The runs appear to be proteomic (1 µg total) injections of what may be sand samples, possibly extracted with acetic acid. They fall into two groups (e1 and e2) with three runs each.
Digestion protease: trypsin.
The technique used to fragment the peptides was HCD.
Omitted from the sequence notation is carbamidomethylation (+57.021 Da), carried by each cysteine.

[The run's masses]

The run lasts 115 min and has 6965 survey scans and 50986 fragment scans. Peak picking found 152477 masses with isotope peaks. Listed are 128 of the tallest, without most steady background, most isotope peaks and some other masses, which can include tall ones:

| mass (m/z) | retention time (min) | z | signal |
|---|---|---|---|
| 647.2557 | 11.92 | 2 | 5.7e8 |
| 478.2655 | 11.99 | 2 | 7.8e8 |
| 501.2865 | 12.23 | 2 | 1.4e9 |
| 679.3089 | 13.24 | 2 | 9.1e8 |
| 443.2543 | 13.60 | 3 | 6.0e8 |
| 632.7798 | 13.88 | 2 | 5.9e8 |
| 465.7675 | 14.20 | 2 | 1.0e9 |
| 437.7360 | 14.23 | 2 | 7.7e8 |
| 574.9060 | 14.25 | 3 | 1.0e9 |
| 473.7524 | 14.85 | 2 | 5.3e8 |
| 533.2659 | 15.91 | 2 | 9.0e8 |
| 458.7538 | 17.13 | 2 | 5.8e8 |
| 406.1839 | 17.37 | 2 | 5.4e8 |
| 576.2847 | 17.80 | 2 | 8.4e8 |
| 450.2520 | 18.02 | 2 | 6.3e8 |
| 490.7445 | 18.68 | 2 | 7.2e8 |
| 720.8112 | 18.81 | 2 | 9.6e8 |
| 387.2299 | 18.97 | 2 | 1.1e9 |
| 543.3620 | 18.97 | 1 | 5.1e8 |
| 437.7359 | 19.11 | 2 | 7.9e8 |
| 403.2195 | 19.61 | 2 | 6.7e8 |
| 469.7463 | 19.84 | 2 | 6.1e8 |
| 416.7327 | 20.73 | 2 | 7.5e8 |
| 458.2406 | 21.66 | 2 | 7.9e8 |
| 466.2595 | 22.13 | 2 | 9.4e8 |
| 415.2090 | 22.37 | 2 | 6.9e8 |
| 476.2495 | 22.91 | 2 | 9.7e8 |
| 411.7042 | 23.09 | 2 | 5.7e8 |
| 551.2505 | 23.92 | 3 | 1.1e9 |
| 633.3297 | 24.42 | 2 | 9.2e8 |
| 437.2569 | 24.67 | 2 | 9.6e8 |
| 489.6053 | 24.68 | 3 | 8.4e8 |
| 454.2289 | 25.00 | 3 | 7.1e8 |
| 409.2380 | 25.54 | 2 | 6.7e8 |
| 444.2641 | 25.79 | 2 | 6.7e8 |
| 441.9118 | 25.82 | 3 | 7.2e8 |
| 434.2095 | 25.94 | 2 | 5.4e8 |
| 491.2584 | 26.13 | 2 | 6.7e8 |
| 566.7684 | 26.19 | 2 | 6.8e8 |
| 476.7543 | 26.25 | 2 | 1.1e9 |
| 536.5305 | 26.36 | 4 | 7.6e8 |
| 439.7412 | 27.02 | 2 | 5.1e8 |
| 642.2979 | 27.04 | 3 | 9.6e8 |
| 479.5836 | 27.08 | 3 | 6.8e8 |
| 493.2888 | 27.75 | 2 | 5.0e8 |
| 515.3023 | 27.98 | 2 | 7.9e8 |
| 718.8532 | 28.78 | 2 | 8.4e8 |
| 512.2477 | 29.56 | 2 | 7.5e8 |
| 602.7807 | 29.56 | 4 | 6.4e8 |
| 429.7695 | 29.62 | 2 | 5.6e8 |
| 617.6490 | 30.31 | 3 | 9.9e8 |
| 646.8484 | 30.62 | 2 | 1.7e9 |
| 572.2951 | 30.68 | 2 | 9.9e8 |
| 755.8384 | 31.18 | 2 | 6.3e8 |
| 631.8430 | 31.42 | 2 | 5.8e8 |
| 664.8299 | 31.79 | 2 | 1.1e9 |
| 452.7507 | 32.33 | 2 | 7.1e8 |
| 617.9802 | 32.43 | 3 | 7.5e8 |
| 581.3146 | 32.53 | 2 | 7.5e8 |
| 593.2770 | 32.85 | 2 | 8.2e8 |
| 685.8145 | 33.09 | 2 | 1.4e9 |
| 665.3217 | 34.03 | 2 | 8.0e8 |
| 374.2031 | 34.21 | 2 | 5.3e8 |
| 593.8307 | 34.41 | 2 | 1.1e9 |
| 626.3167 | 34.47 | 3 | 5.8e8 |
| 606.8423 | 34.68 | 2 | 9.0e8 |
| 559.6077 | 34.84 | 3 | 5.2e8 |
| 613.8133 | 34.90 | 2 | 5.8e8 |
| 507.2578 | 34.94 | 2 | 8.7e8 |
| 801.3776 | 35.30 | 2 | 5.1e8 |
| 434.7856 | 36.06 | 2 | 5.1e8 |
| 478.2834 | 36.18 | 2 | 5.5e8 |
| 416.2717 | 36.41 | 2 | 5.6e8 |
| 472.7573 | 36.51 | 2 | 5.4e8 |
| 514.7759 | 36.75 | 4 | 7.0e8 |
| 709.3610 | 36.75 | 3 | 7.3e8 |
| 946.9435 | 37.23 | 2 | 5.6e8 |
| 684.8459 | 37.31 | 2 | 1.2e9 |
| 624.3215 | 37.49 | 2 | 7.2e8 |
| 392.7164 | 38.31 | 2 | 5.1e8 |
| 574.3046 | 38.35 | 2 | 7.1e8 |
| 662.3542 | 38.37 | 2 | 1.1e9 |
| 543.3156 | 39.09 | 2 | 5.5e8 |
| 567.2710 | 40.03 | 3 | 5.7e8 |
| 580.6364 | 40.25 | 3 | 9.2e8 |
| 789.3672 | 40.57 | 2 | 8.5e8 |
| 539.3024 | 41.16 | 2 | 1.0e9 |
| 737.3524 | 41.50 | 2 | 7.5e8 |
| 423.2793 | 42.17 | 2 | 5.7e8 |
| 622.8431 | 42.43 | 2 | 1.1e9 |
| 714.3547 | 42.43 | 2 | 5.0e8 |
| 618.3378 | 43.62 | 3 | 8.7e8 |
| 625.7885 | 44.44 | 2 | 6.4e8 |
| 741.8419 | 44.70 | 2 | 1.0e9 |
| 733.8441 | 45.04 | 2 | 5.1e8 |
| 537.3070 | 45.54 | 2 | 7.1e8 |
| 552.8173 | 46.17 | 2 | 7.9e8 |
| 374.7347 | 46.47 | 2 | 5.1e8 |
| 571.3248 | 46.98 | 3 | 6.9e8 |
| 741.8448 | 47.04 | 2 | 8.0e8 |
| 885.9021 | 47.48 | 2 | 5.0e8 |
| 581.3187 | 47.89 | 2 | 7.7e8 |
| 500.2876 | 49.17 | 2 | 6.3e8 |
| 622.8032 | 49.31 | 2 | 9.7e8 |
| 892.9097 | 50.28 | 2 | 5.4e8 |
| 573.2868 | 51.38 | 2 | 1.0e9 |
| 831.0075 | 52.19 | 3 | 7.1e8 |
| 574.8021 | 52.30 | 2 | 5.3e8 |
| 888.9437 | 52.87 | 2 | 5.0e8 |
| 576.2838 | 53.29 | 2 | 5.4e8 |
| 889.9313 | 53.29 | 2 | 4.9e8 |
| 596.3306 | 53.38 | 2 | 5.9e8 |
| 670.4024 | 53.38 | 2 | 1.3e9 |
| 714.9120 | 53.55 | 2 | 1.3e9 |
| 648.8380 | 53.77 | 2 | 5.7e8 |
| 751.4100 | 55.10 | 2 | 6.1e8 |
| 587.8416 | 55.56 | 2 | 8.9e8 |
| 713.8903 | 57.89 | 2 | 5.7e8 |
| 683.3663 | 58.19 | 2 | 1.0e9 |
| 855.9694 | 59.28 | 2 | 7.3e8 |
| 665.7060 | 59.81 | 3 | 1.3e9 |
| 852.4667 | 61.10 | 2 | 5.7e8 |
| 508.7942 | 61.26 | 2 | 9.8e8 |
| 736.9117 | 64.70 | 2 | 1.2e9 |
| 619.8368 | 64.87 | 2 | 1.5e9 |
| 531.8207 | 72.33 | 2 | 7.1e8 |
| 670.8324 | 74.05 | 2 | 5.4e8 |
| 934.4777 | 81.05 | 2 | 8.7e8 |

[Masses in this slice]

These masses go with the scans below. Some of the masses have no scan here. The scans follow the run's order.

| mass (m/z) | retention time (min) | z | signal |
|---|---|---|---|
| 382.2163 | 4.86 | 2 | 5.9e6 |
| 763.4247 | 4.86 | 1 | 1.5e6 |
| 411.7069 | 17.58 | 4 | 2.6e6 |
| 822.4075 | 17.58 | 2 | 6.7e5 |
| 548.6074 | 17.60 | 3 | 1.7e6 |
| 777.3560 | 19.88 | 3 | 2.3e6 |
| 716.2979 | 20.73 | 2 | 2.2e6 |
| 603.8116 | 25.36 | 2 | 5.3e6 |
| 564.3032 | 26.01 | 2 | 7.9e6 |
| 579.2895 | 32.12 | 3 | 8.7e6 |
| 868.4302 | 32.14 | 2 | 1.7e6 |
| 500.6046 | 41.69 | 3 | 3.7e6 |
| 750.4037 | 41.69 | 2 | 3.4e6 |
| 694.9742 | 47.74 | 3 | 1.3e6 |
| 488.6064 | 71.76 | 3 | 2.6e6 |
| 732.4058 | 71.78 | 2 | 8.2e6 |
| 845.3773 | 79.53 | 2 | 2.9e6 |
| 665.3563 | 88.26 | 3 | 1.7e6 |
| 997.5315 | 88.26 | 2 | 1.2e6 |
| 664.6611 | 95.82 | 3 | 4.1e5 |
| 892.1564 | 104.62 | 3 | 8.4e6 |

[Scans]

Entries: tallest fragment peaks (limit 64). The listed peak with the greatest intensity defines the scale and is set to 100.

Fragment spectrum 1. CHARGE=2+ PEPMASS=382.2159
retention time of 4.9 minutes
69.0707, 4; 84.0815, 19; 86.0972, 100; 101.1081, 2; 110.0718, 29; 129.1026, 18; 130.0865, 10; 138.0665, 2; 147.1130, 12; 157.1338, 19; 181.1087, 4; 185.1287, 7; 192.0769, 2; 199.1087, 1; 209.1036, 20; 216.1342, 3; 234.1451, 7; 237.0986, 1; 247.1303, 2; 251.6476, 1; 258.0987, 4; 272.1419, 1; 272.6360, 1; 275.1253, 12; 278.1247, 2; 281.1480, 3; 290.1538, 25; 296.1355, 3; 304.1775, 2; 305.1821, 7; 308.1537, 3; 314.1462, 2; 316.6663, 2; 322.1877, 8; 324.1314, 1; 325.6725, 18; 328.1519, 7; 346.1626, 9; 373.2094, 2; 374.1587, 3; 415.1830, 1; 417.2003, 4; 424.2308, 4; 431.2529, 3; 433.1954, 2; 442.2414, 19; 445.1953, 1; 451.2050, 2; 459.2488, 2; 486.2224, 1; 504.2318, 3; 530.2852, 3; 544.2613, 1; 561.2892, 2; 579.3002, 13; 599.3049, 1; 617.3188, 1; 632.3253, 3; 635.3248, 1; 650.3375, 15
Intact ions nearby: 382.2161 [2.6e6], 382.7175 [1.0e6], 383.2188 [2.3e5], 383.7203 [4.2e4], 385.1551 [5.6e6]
Candidate: IAHHASK
Confidence: 0.99
Annotation: 147.1130 y1 | 234.1451 y2 | 305.1821 y3 | 442.2414 y4 | 579.3002 y5 | 290.1538 y5^2 | 650.3375 y6 | 325.6725 y6^2 | 185.1287 b2 | 322.1877 b3 | 459.2488 b4 | 530.2852 b5 | 617.3188 b6 | 129.1026 y1-H2O | 130.0865 y1-NH3 | 216.1342 y2-H2O | 424.2308 y4-H2O | 561.2892 y5-H2O | 281.1480 y5-H2O^2 | 632.3253 y6-H2O | 316.6663 y6-H2O^2 | 304.1775 b3-H2O | 599.3049 b6-H2O | 157.1338 a2 | 431.2529 a4 | 373.2094 p-H2O^2 | 181.1087 int. AH-CO | 209.1036 int. AH | 247.1303 int. HH-CO | 275.1253 int. HH | 278.1247 int. HAS-H2O | 296.1355 int. HAS | 346.1626 int. AHH | 417.2003 int. AHHA | 433.1954 int. HHAS | 84.0815 imm K-NH3 | 86.0972 imm L/I | 101.1081 imm K | 110.0718 imm H

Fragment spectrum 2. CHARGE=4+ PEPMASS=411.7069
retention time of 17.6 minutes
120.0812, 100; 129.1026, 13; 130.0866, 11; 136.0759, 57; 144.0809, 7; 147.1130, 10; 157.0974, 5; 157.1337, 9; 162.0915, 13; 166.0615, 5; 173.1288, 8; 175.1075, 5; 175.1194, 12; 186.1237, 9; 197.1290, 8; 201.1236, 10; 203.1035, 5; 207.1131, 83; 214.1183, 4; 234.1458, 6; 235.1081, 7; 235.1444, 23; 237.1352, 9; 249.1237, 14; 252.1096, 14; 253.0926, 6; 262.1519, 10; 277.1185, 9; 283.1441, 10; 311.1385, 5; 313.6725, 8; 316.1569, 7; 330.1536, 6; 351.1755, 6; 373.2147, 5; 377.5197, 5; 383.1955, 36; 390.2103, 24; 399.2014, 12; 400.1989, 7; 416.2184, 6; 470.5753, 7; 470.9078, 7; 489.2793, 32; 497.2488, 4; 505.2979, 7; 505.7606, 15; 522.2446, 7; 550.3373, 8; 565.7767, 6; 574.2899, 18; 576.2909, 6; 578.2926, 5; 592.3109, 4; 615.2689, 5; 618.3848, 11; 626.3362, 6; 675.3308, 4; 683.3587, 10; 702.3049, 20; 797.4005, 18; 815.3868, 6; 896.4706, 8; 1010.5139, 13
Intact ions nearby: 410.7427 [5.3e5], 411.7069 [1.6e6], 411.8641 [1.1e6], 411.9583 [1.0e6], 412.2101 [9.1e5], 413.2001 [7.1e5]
Candidate: SFYVHNVNGHVQSR
Confidence: 0.99
Annotation: 175.1194 y1 | 262.1519 y2 | 390.2103 y3 | 489.2793 y4 | 626.3362 y5 | 313.6725 y5^2 | 683.3587 y6 | 797.4005 y7 | 399.2014 y7^2 | 896.4706 y8 | 1010.5139 y9 | 505.7606 y9^2 | 574.2899 y10^2 | 383.1955 y10^3 | 416.2184 y11^3 | 470.5753 y12^3 | 235.1081 b2 | 565.7767 y10-NH3^2 | 207.1131 a2 | 186.1237 int. NV-CO | 214.1183 int. NV | 237.1352 int. VH | 252.1096 int. HN | 283.1441 int. FY-CO | 311.1385 int. FY | 351.1755 int. VHN | 400.1989 int. YVH | 120.0812 imm F | 136.0759 imm Y | 470.9078 y12^3+i

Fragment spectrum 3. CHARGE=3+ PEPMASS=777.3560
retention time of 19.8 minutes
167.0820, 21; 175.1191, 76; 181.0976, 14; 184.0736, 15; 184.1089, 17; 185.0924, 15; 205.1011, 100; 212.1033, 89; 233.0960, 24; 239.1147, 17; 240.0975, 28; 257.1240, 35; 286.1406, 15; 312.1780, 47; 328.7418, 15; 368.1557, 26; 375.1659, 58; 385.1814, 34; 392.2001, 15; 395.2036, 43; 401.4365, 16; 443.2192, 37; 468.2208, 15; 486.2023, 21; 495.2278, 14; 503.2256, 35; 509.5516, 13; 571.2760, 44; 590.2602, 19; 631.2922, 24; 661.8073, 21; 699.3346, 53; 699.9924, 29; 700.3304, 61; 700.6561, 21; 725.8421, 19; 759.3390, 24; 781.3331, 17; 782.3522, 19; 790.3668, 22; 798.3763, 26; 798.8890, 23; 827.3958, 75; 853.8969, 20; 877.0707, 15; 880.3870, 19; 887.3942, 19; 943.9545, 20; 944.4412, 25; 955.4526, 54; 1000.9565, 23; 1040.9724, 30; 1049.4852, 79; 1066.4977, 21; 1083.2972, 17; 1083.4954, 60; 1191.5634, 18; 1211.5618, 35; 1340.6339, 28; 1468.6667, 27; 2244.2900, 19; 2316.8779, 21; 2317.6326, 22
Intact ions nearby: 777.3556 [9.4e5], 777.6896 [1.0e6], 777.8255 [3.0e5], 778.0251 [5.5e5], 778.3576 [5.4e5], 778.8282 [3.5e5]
Candidate: TMPNYQQQQQQQQQQMHR
Confidence: 0.99
Annotation: 175.1191 y1 | 312.1780 y2 | 443.2192 y3 | 571.2760 y4 | 286.1406 y4^2 | 699.3346 y5 | 827.3958 y6 | 955.4526 y7 | 1211.5618 y9 | 798.3763 y12^2 | 1000.9565 y15^2 | 1049.4852 y16^2 | 699.9924 y16^3 | 233.0960 b2 | 1066.4977 y8-NH3 | 661.8073 y10-NH3^2 | 725.8421 y11-NH3^2 | 853.8969 y13-NH3^2 | 1040.9724 y16-NH3^2 | 205.1011 a2 | 184.1089 int. PN-CO | 212.1033 int. PN | 257.1240 int. QQ | 375.1659 int. PNY | 385.1814 int. QQQ | 503.2256 int. PNYQ | 759.3390 int. PNYQQQ | 700.3304 y16^3+i

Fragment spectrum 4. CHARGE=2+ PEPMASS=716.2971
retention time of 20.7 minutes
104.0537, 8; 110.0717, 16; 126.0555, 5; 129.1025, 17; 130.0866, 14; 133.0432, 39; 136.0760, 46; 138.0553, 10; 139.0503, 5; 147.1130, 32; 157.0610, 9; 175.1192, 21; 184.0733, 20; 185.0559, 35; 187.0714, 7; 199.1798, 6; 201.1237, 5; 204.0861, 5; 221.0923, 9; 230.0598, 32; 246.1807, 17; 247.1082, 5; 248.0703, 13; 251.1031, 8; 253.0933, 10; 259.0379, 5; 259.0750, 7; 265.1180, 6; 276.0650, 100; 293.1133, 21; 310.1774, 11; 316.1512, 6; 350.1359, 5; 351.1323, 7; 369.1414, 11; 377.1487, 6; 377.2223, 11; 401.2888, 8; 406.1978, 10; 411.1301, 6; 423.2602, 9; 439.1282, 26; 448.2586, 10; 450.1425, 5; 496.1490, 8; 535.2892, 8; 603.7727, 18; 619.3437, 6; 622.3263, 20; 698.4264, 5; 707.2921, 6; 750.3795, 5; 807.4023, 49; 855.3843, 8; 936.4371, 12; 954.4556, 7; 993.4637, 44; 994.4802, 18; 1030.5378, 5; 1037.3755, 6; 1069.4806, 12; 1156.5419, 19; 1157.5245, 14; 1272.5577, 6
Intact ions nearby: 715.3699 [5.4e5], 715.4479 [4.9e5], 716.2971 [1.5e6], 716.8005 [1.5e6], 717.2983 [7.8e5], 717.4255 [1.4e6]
Candidate: CDYGEGQSSAMVK
Confidence: 0.99
Annotation: 147.1130 y1 | 246.1807 y2 | 377.2223 y3 | 448.2586 y4 | 535.2892 y5 | 622.3263 y6 | 750.3795 y7 | 807.4023 y8 | 936.4371 y9 | 993.4637 y10 | 1156.5419 y11 | 276.0650 b2 | 439.1282 b3 | 496.1490 b4 | 129.1025 y1-H2O | 130.0866 y1-NH3 | 1037.3755 b10-H2O | 133.0432 a1 | 248.0703 a2 | 411.1301 a3 | 707.2921 p-H2O^2 | 187.0714 int. GE | 221.0923 int. YG | 350.1359 int. YGE | 377.1487 int. SSAM | 104.0537 imm M | 136.0760 imm Y

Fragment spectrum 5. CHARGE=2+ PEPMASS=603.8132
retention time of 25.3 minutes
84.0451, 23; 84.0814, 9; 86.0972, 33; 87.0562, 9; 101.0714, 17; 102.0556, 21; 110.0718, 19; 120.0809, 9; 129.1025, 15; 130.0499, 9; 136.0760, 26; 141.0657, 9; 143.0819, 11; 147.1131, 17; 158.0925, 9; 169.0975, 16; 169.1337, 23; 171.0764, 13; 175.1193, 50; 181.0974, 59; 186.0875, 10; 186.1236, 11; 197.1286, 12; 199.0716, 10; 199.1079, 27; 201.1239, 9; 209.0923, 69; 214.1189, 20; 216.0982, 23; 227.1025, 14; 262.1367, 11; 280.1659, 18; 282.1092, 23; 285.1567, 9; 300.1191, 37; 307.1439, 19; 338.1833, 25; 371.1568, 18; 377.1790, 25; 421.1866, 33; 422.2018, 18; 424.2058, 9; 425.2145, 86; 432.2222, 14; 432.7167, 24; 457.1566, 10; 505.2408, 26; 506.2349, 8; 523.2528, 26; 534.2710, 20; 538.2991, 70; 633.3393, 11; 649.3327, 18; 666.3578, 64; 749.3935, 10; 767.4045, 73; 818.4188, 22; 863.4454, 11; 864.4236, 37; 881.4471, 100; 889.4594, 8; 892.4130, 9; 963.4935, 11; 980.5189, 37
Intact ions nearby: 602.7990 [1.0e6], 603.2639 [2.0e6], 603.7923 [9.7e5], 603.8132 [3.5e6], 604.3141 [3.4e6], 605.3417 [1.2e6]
Candidate: EPVNTQLSYR
Confidence: 0.99
Annotation: 175.1193 y1 | 338.1833 y2 | 425.2145 y3 | 538.2991 y4 | 666.3578 y5 | 767.4045 y6 | 881.4471 y7 | 980.5189 y8 | 227.1025 b2 | 158.0925 y1-NH3 | 649.3327 y5-NH3 | 749.3935 y6-H2O | 863.4454 y7-H2O | 864.4236 y7-NH3 | 432.2222 y7-H2O^2 | 432.7167 y7-NH3^2 | 963.4935 y8-NH3 | 209.0923 b2-H2O | 422.2018 b4-H2O | 523.2528 b5-H2O | 102.0556 a1 | 199.1079 a2 | 169.1337 int. PV-CO | 186.1236 int. VN-CO | 197.1286 int. PV | 201.1239 int. LS | 214.1189 int. VN | 216.0982 int. NT | 84.0451 imm E-H2O | 86.0972 imm L/I | 87.0562 imm N | 101.0714 imm Q | 136.0760 imm Y

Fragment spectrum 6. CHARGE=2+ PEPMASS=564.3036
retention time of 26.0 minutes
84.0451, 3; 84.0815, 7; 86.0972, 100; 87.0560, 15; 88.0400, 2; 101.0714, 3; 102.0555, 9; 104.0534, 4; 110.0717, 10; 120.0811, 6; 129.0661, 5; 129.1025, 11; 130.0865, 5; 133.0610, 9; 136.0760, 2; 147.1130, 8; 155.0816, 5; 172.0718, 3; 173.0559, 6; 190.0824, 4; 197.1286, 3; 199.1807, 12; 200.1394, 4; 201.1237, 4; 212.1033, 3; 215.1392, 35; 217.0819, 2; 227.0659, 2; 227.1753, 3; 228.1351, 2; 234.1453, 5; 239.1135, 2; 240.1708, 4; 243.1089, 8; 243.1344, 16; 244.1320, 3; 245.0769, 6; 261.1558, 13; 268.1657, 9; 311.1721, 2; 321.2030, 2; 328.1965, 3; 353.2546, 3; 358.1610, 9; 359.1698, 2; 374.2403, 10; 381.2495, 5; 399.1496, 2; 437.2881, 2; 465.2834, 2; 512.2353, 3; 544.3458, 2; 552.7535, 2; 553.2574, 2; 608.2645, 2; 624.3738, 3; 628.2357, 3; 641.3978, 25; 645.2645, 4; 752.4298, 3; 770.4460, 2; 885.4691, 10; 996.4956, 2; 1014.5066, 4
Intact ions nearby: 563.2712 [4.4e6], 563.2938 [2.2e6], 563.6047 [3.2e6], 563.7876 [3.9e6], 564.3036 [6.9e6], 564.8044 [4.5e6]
Candidate: LEDEPGIINK
Confidence: 0.99
Annotation: 147.1130 y1 | 261.1558 y2 | 374.2403 y3 | 544.3458 y5 | 641.3978 y6 | 321.2030 y6^2 | 770.4460 y7 | 885.4691 y8 | 1014.5066 y9 | 243.1344 b2 | 358.1610 b3 | 129.1025 y1-H2O | 130.0865 y1-NH3 | 244.1320 y2-NH3 | 624.3738 y6-NH3 | 752.4298 y7-H2O | 996.4956 y9-H2O | 215.1392 a2 | 155.0816 int. PG | 199.1807 int. II-CO | 200.1394 int. IN-CO | 217.0819 int. ED-CO | 227.0659 int. ED-H2O | 227.1753 int. II | 228.1351 int. IN | 245.0769 int. ED | 268.1657 int. PGI | 381.2495 int. PGII | 399.1496 int. DEPG | 84.0451 imm E-H2O | 84.0815 imm K-NH3 | 86.0972 imm L/I | 87.0560 imm N | 88.0400 imm D | 102.0555 imm E

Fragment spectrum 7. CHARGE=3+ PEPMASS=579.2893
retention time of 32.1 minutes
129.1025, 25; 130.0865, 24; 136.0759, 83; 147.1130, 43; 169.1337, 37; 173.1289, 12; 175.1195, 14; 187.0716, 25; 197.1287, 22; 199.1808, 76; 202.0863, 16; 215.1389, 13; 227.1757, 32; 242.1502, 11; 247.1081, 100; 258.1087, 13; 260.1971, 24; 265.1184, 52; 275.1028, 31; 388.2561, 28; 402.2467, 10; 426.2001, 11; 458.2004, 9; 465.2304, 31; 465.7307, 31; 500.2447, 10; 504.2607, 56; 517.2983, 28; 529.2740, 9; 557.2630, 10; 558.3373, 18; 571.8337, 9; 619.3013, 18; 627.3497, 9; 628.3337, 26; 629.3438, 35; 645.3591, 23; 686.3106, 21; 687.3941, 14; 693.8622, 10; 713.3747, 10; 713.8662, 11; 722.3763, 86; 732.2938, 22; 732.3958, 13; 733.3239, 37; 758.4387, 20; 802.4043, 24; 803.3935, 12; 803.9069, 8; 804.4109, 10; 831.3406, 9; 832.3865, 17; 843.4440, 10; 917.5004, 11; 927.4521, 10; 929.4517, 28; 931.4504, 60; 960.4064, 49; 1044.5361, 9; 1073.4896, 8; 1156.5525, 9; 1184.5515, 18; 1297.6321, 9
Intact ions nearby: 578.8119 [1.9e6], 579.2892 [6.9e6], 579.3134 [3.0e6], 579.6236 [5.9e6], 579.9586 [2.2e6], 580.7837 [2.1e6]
Candidate: EYGEDRVEIQEGAIK
Confidence: 0.99
Annotation: 147.1130 y1 | 260.1971 y2 | 388.2561 y4 | 517.2983 y5 | 645.3591 y6 | 758.4387 y7 | 571.8337 y10^2 | 629.3438 y11^2 | 693.8622 y12^2 | 722.3763 y13^2 | 803.9069 y14^2 | 129.1025 y1-H2O | 130.0865 y1-NH3 | 627.3497 y6-H2O | 628.3337 y6-NH3 | 713.3747 y13-H2O^2 | 713.8662 y13-NH3^2 | 275.1028 b2-H2O | 732.2938 b6-H2O | 960.4064 b8-H2O | 1073.4896 b9-H2O | 265.1184 a2 | 187.0716 int. GE | 242.1502 int. IQ | 258.1087 int. QE | 458.2004 int. GEDR | 500.2447 int. EDRV | 136.0759 imm Y | 804.4109 y14^2+i

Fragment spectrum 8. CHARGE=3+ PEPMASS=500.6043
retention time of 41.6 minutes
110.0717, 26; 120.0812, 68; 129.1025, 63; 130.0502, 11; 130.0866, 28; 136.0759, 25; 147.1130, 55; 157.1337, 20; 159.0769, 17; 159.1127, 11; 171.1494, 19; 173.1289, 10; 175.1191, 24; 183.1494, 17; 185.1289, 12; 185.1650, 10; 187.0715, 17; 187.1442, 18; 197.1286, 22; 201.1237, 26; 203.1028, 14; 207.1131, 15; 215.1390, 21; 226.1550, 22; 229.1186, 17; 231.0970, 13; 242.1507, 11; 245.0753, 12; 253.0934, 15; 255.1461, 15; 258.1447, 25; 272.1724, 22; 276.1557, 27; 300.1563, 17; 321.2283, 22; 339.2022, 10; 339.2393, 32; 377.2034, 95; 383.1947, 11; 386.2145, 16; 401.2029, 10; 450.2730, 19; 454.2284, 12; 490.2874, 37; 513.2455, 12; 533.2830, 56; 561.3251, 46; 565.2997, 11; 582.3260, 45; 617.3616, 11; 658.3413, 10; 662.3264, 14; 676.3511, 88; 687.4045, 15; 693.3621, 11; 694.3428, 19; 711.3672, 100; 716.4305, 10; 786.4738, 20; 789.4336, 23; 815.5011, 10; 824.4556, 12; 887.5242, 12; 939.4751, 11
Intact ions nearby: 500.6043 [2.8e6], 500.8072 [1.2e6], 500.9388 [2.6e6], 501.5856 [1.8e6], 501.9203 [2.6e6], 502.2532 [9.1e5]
Candidate: KPIQDELDAITEK
Confidence: 0.99
Annotation: 147.1130 y1 | 276.1557 y2 | 377.2034 y3 | 490.2874 y4 | 561.3251 y5 | 676.3511 y6 | 789.4336 y7 | 226.1550 b2 | 339.2393 b3 | 582.3260 b5 | 711.3672 b6 | 824.4556 b7 | 939.4751 b8 | 129.1025 y1-H2O | 130.0866 y1-NH3 | 258.1447 y2-H2O | 658.3413 y6-H2O | 386.2145 y7-H2O^2 | 321.2283 b3-H2O | 450.2730 b4-NH3 | 565.2997 b5-NH3 | 693.3621 b6-H2O | 694.3428 b6-NH3 | 157.1337 int. AI-CO | 159.0769 int. DA-CO | 185.1289 int. AI | 187.0715 int. DA | 187.1442 int. IT-CO | 197.1286 int. IT-H2O | 201.1237 int. LD-CO | 203.1028 int. TE-CO | 215.1390 int. IT | 229.1186 int. LD | 231.0970 int. TE | 242.1507 int. IQ | 245.0753 int. DE | 300.1563 int. LDA | 339.2022 int. PIQ | 401.2029 int. DAIT | 454.2284 int. PIQD

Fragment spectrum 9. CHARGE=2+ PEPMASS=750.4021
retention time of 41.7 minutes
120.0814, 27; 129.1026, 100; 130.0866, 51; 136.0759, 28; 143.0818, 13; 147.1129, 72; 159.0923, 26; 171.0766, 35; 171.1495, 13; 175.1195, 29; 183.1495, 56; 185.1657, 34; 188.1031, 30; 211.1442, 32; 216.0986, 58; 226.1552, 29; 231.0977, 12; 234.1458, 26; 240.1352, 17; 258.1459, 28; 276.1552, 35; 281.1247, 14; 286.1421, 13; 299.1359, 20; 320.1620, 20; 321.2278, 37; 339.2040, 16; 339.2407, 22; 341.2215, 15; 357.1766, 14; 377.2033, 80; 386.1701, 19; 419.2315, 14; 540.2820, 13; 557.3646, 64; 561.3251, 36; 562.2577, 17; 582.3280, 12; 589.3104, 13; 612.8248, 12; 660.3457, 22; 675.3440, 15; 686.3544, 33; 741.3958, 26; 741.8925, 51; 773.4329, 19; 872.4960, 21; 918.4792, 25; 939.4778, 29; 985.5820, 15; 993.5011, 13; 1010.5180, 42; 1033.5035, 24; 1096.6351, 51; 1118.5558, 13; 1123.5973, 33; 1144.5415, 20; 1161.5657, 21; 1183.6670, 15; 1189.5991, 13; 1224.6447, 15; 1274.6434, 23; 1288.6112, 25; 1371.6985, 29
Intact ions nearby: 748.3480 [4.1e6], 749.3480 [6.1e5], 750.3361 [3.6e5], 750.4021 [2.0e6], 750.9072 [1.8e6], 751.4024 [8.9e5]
The same neutral mass as scan 8, at another charge and at about the same time. Shared peaks include scan 8's b2, b3, b5, b8, y1, y2, y3 and y5.
Candidate: KPIQDELDAITEK
Confidence: 0.99
Annotation: 147.1129 y1 | 276.1552 y2 | 377.2033 y3 | 561.3251 y5 | 918.4792 y8 | 1033.5035 y9 | 1161.5657 y10 | 1274.6434 y11 | 1371.6985 y12 | 686.3544 y12^2 | 226.1552 b2 | 339.2407 b3 | 582.3280 b5 | 939.4778 b8 | 1010.5180 b9 | 1123.5973 b10 | 1224.6447 b11 | 612.8248 b11^2 | 129.1026 y1-H2O | 130.0866 y1-NH3 | 258.1459 y2-H2O | 1144.5415 y10-NH3 | 321.2278 b3-H2O | 741.3958 p-H2O^2 | 741.8925 p-NH3^2 | 183.1495 int. PI-CO | 211.1442 int. PI | 231.0977 int. TE | 339.2040 int. PIQ | 357.1766 int. IQD

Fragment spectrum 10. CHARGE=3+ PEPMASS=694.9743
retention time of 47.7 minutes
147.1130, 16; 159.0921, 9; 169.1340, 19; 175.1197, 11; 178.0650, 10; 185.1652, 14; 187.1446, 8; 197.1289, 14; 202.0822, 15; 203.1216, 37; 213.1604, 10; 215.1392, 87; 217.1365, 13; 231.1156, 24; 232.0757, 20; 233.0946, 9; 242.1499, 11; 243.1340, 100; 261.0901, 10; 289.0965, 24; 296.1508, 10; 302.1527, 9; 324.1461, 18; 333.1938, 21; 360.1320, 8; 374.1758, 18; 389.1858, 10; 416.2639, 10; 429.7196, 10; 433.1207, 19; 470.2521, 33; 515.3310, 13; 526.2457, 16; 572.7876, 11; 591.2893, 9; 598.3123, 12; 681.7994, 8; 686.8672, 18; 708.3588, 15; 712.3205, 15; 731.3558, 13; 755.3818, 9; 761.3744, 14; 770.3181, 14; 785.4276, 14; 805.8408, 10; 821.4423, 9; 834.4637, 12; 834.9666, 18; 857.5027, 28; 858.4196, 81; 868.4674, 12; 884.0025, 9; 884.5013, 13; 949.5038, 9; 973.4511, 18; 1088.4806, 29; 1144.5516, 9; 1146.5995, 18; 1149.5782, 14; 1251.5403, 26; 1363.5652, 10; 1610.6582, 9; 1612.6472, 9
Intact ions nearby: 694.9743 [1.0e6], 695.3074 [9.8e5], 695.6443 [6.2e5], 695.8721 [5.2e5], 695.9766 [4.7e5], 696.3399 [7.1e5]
Candidate: LEMVACQYDDPYQHWK
Confidence: 0.99
Annotation: 147.1130 y1 | 333.1938 y2 | 470.2521 y3 | 598.3123 y4 | 761.3744 y5 | 858.4196 y6 | 429.7196 y6^2 | 973.4511 y7 | 1088.4806 y8 | 1251.5403 y9 | 770.3181 y11^2 | 1610.6582 y12 | 805.8408 y12^2 | 243.1340 b2 | 374.1758 b3 | 681.7994 y10-NH3^2 | 215.1392 a2 | 203.1216 int. MV-CO | 231.1156 int. MV | 232.0757 int. AC | 233.0946 int. EM-CO | 261.0901 int. EM | 289.0965 int. CQ | 296.1508 int. HW-CO | 302.1527 int. MVA | 324.1461 int. HW | 360.1320 int. ACQ | 712.3205 int. PYQHW | 159.0921 imm W

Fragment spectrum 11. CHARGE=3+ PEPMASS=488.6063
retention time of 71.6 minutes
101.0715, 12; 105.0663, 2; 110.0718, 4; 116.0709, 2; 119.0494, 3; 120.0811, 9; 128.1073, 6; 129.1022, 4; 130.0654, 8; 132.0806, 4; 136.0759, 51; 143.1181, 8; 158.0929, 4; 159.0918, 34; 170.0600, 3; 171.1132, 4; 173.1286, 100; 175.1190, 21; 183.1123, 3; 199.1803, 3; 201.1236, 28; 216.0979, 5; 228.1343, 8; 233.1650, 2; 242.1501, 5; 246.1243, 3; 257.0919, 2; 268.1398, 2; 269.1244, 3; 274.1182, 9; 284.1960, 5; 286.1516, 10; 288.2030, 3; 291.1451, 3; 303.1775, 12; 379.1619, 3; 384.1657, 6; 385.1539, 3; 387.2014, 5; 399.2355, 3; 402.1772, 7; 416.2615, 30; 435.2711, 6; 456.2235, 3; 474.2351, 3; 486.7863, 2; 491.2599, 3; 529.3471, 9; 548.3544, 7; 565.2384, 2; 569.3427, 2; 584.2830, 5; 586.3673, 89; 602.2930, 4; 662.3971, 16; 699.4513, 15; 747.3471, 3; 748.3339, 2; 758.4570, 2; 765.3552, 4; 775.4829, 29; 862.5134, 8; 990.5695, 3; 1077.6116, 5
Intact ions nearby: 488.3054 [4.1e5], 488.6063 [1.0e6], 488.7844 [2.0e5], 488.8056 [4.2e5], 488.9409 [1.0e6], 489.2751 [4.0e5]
Candidate: TVWSQYLGILQR
Confidence: 0.99
Annotation: 175.1190 y1 | 303.1775 y2 | 416.2615 y3 | 529.3471 y4 | 586.3673 y5 | 699.4513 y6 | 862.5134 y7 | 990.5695 y8 | 1077.6116 y9 | 201.1236 b2 | 387.2014 b3 | 474.2351 b4 | 602.2930 b5 | 765.3552 b6 | 158.0929 y1-NH3 | 286.1516 y2-NH3 | 399.2355 y3-NH3 | 569.3427 y5-NH3 | 183.1123 b2-H2O | 456.2235 b4-H2O | 584.2830 b5-H2O | 747.3471 b6-H2O | 748.3339 b6-NH3 | 173.1286 a2 | 143.1181 int. LG-CO | 171.1132 int. LG | 216.0979 int. SQ | 242.1501 int. LQ | 246.1243 int. WS-CO | 274.1182 int. WS | 284.1960 int. LGI | 379.1619 int. SQY | 384.1657 int. WSQ-H2O | 402.1772 int. WSQ | 565.2384 int. WSQY | 101.0715 imm Q | 136.0759 imm Y | 159.0918 imm W

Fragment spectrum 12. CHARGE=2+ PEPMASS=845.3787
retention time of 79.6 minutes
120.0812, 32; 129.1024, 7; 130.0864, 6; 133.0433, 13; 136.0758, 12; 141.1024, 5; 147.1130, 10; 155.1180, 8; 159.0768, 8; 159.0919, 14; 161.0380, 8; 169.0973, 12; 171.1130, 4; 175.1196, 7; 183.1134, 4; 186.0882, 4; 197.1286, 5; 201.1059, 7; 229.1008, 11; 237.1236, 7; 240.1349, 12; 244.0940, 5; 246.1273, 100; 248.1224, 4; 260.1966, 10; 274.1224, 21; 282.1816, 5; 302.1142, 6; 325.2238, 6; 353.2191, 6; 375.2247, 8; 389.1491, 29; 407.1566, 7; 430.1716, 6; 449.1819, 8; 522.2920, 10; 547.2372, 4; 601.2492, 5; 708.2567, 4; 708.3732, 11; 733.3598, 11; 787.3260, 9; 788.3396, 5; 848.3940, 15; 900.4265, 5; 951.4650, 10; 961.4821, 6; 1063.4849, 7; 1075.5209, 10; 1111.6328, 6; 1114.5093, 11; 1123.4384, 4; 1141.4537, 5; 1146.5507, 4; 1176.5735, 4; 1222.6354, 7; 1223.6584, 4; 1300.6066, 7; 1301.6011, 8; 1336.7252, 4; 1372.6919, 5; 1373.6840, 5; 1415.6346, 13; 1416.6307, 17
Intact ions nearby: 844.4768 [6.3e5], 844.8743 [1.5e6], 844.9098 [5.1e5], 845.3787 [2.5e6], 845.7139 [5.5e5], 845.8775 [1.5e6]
Candidate: CIDWYNEWFDIK isolated at M+1
Confidence: 0.99
Annotation: 147.1130 y1 | 260.1966 y2 | 375.2247 y3 | 522.2920 y4 | 708.3732 y5 | 951.4650 y7 | 1114.5093 y8 | 1300.6066 y9 | 1415.6346 y10 | 274.1224 b2 | 389.1491 b3 | 129.1024 y1-H2O | 130.0864 y1-NH3 | 133.0433 a1 | 246.1273 a2 | 244.0940 int. NE | 302.1142 int. DW | 407.1566 int. YNE | 430.1716 int. NEW | 449.1819 int. WFD | 120.0812 imm F | 136.0758 imm Y | 159.0919 imm W | 1301.6011 y9+i | 1416.6307 y10+i

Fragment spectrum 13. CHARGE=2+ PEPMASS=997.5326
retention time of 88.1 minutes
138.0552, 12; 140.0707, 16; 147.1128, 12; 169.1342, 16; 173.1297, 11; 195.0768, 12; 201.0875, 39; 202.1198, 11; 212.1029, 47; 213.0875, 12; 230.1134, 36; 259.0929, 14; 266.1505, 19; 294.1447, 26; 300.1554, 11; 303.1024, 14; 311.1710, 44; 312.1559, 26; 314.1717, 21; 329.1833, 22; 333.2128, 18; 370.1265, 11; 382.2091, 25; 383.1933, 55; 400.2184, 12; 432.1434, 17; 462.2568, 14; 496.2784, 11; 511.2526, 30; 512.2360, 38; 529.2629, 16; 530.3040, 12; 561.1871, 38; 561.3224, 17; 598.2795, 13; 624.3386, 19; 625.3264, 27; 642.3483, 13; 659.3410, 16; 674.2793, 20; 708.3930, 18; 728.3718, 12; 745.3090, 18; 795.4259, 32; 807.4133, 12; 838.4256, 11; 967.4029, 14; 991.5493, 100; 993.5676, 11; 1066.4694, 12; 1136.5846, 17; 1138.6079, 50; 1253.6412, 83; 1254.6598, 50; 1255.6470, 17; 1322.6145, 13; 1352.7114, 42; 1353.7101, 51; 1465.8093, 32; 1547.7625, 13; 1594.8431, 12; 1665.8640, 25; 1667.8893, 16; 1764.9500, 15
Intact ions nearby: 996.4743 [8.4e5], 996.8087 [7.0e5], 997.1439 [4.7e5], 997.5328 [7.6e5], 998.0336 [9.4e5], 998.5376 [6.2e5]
Candidate: QTVAELVDFPVSFVESVK
Confidence: 0.99
Annotation: 147.1128 y1 | 333.2128 y3 | 462.2568 y4 | 561.3224 y5 | 708.3930 y6 | 795.4259 y7 | 991.5493 y9 | 496.2784 y9^2 | 1138.6079 y10 | 1253.6412 y11 | 1352.7114 y12 | 1465.8093 y13 | 1594.8431 y14 | 1665.8640 y15 | 1764.9500 y16 | 230.1134 b2 | 329.1833 b3 | 400.2184 b4 | 529.2629 b5 | 642.3483 b6 | 212.1029 b2-H2O | 213.0875 b2-NH3 | 311.1710 b3-H2O | 312.1559 b3-NH3 | 382.2091 b4-H2O | 383.1933 b4-NH3 | 511.2526 b5-H2O | 512.2360 b5-NH3 | 624.3386 b6-H2O | 625.3264 b6-NH3 | 838.4256 b8-H2O | 202.1198 a2 | 201.0875 int. AE | 300.1554 int. VAE | 314.1717 int. AEL | 659.3410 int. PVSFVE | 1353.7101 y12+i

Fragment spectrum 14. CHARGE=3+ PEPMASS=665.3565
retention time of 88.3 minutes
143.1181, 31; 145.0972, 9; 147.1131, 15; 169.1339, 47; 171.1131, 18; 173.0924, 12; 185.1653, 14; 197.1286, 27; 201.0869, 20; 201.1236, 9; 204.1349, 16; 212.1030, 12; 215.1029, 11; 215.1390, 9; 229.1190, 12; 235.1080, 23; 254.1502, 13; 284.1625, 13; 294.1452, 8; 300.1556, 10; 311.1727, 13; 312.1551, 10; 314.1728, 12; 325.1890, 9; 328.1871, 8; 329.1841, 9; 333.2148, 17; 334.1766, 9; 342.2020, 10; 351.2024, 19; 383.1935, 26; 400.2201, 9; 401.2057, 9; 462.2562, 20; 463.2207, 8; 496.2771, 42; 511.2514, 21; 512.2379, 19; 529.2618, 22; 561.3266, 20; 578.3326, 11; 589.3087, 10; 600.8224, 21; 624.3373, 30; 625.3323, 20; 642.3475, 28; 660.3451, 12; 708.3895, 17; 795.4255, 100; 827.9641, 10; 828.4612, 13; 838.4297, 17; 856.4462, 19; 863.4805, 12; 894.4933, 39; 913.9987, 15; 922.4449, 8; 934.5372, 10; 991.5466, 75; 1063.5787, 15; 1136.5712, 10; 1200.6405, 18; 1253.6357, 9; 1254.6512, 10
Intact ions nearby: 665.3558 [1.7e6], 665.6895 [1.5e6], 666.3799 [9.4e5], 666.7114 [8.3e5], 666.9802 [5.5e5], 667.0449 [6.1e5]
Same neutral mass as scan 13, at another charge and at about the same time. Recurring here: that scan's y3, y4, y5, y6, y7, y9, y9^2 and y11.
Candidate: QTVAELVDFPVSFVESVK
Confidence: 0.99
Annotation: 147.1131 y1 | 333.2148 y3 | 462.2562 y4 | 561.3266 y5 | 708.3895 y6 | 795.4255 y7 | 894.4933 y8 | 991.5466 y9 | 496.2771 y9^2 | 1253.6357 y11 | 329.1841 b3 | 400.2201 b4 | 529.2618 b5 | 642.3475 b6 | 856.4462 b8 | 212.1030 b2-H2O | 311.1727 b3-H2O | 312.1551 b3-NH3 | 383.1935 b4-NH3 | 511.2514 b5-H2O | 512.2379 b5-NH3 | 624.3373 b6-H2O | 838.4297 b8-H2O | 143.1181 int. VA-CO | 169.1339 int. PV-CO | 171.1131 int. VA | 173.0924 int. AE-CO | 197.1286 int. PV | 201.0869 int. AE | 201.1236 int. TV | 215.1029 int. VD | 229.1190 int. VE | 235.1080 int. SF | 284.1625 int. PVS | 300.1556 int. VAE | 314.1728 int. AEL | 328.1871 int. LVD | 334.1766 int. VSF | 342.2020 int. ELV | 401.2057 int. TVAE | 463.2207 int. SFVE

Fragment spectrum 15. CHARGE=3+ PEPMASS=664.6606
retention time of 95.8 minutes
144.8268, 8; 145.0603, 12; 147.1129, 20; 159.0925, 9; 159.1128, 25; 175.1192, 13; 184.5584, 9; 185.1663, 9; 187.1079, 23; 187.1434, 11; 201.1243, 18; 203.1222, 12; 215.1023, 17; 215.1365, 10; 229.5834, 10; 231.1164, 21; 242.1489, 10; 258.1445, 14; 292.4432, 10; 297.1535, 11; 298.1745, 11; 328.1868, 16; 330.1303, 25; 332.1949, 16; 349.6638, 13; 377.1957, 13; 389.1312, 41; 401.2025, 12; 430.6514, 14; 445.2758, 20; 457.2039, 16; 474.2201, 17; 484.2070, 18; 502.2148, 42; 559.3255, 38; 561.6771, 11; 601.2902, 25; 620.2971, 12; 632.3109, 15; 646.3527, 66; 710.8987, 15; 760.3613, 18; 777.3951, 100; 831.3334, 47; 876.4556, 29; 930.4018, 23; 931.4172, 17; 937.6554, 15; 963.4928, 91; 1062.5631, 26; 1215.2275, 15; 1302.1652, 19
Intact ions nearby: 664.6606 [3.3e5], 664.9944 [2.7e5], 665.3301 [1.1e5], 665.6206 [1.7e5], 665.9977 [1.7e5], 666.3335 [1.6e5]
Candidate: SGEDIVDDVVSVMSNLGQK
Confidence: 0.99
Annotation: 147.1129 y1 | 332.1949 y3 | 445.2758 y4 | 559.3255 y5 | 646.3527 y6 | 777.3951 y7 | 876.4556 y8 | 963.4928 y9 | 1062.5631 y10 | 145.0603 b2 | 389.1312 b4 | 502.2148 b5 | 601.2902 b6 | 831.3334 b8 | 930.4018 b9 | 258.1445 y2-NH3 | 760.3613 y7-NH3 | 484.2070 b5-H2O | 474.2201 a5 | 159.1128 int. VS-CO | 187.1079 int. VS | 203.1222 int. VM-CO | 215.1023 int. VD | 231.1164 int. VM | 328.1868 int. DIV | 330.1303 int. VDD | 401.2025 int. DVVS

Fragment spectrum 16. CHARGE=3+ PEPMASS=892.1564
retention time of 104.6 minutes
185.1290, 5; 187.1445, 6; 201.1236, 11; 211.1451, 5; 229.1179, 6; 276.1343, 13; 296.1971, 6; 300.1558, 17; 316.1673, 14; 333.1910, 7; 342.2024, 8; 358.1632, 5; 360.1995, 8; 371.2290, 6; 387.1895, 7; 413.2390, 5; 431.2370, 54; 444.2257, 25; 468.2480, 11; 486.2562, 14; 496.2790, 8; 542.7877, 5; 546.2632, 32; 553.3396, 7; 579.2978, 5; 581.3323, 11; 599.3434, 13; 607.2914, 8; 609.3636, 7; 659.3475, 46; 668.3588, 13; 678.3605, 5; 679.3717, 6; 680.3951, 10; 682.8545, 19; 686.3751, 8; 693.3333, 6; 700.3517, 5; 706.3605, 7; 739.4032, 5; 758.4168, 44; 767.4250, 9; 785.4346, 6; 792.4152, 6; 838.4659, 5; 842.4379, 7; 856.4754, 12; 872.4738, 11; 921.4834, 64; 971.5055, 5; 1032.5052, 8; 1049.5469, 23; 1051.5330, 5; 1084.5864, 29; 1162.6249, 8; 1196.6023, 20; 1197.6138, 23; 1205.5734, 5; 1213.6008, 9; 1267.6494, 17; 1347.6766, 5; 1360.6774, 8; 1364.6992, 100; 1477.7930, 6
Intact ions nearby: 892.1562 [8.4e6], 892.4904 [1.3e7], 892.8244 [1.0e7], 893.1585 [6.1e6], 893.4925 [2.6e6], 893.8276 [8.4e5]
Candidate: LSLADVSVALDLLPAFQYVLDANAR
Confidence: 0.99
Annotation: 360.1995 y3 | 431.2370 y4 | 546.2632 y5 | 659.3475 y6 | 758.4168 y7 | 921.4834 y8 | 1049.5469 y9 | 1196.6023 y10 | 1267.6494 y11 | 1364.6992 y12 | 682.8545 y12^2 | 1477.7930 y13 | 739.4032 y13^2 | 201.1236 b2 | 599.3434 b6 | 686.3751 b7 | 785.4346 b8 | 856.4754 b9 | 1084.5864 b11 | 1032.5052 y9-NH3 | 1347.6766 y12-NH3 | 296.1971 b3-H2O | 581.3323 b6-H2O | 668.3588 b7-H2O | 767.4250 b8-H2O | 838.4659 b9-H2O | 185.1290 int. LA | 211.1451 int. LP | 229.1179 int. LD | 276.1343 int. FQ | 300.1558 int. LAD | 316.1673 int. PAF | 342.2024 int. LDL | 371.2290 int. SVAL | 387.1895 int. SLAD | 413.2390 int. ALDL | 444.2257 int. PAFQ | 607.2914 int. PAFQY | 706.3605 int. PAFQYV | 1197.6138 y10+i

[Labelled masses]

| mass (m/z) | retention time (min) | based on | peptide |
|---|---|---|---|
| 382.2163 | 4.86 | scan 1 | IAHHASK |
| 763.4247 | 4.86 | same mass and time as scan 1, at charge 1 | IAHHASK |
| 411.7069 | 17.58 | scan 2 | SFYVHNVNGHVQSR |
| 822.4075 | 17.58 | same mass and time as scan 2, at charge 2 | SFYVHNVNGHVQSR |
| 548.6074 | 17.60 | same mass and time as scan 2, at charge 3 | SFYVHNVNGHVQSR |
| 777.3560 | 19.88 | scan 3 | TMPNYQQQQQQQQQQMHR |
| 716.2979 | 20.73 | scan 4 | CDYGEGQSSAMVK |
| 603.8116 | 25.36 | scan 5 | EPVNTQLSYR |
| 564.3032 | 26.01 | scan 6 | LEDEPGIINK |
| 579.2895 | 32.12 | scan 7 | EYGEDRVEIQEGAIK |
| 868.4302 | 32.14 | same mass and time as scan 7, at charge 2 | EYGEDRVEIQEGAIK |
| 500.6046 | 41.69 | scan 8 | KPIQDELDAITEK |
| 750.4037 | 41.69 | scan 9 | KPIQDELDAITEK |
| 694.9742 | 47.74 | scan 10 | LEMVACQYDDPYQHWK |
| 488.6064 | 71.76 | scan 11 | TVWSQYLGILQR |
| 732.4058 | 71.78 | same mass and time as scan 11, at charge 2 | TVWSQYLGILQR |
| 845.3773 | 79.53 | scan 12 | CIDWYNEWFDIK isolated at M+1 |
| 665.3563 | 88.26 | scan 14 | QTVAELVDFPVSFVESVK |
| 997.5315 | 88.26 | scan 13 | QTVAELVDFPVSFVESVK |
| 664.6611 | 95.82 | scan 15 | SGEDIVDDVVSVMSNLGQK |
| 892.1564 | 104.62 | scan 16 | LSLADVSVALDLLPAFQYVLDANAR |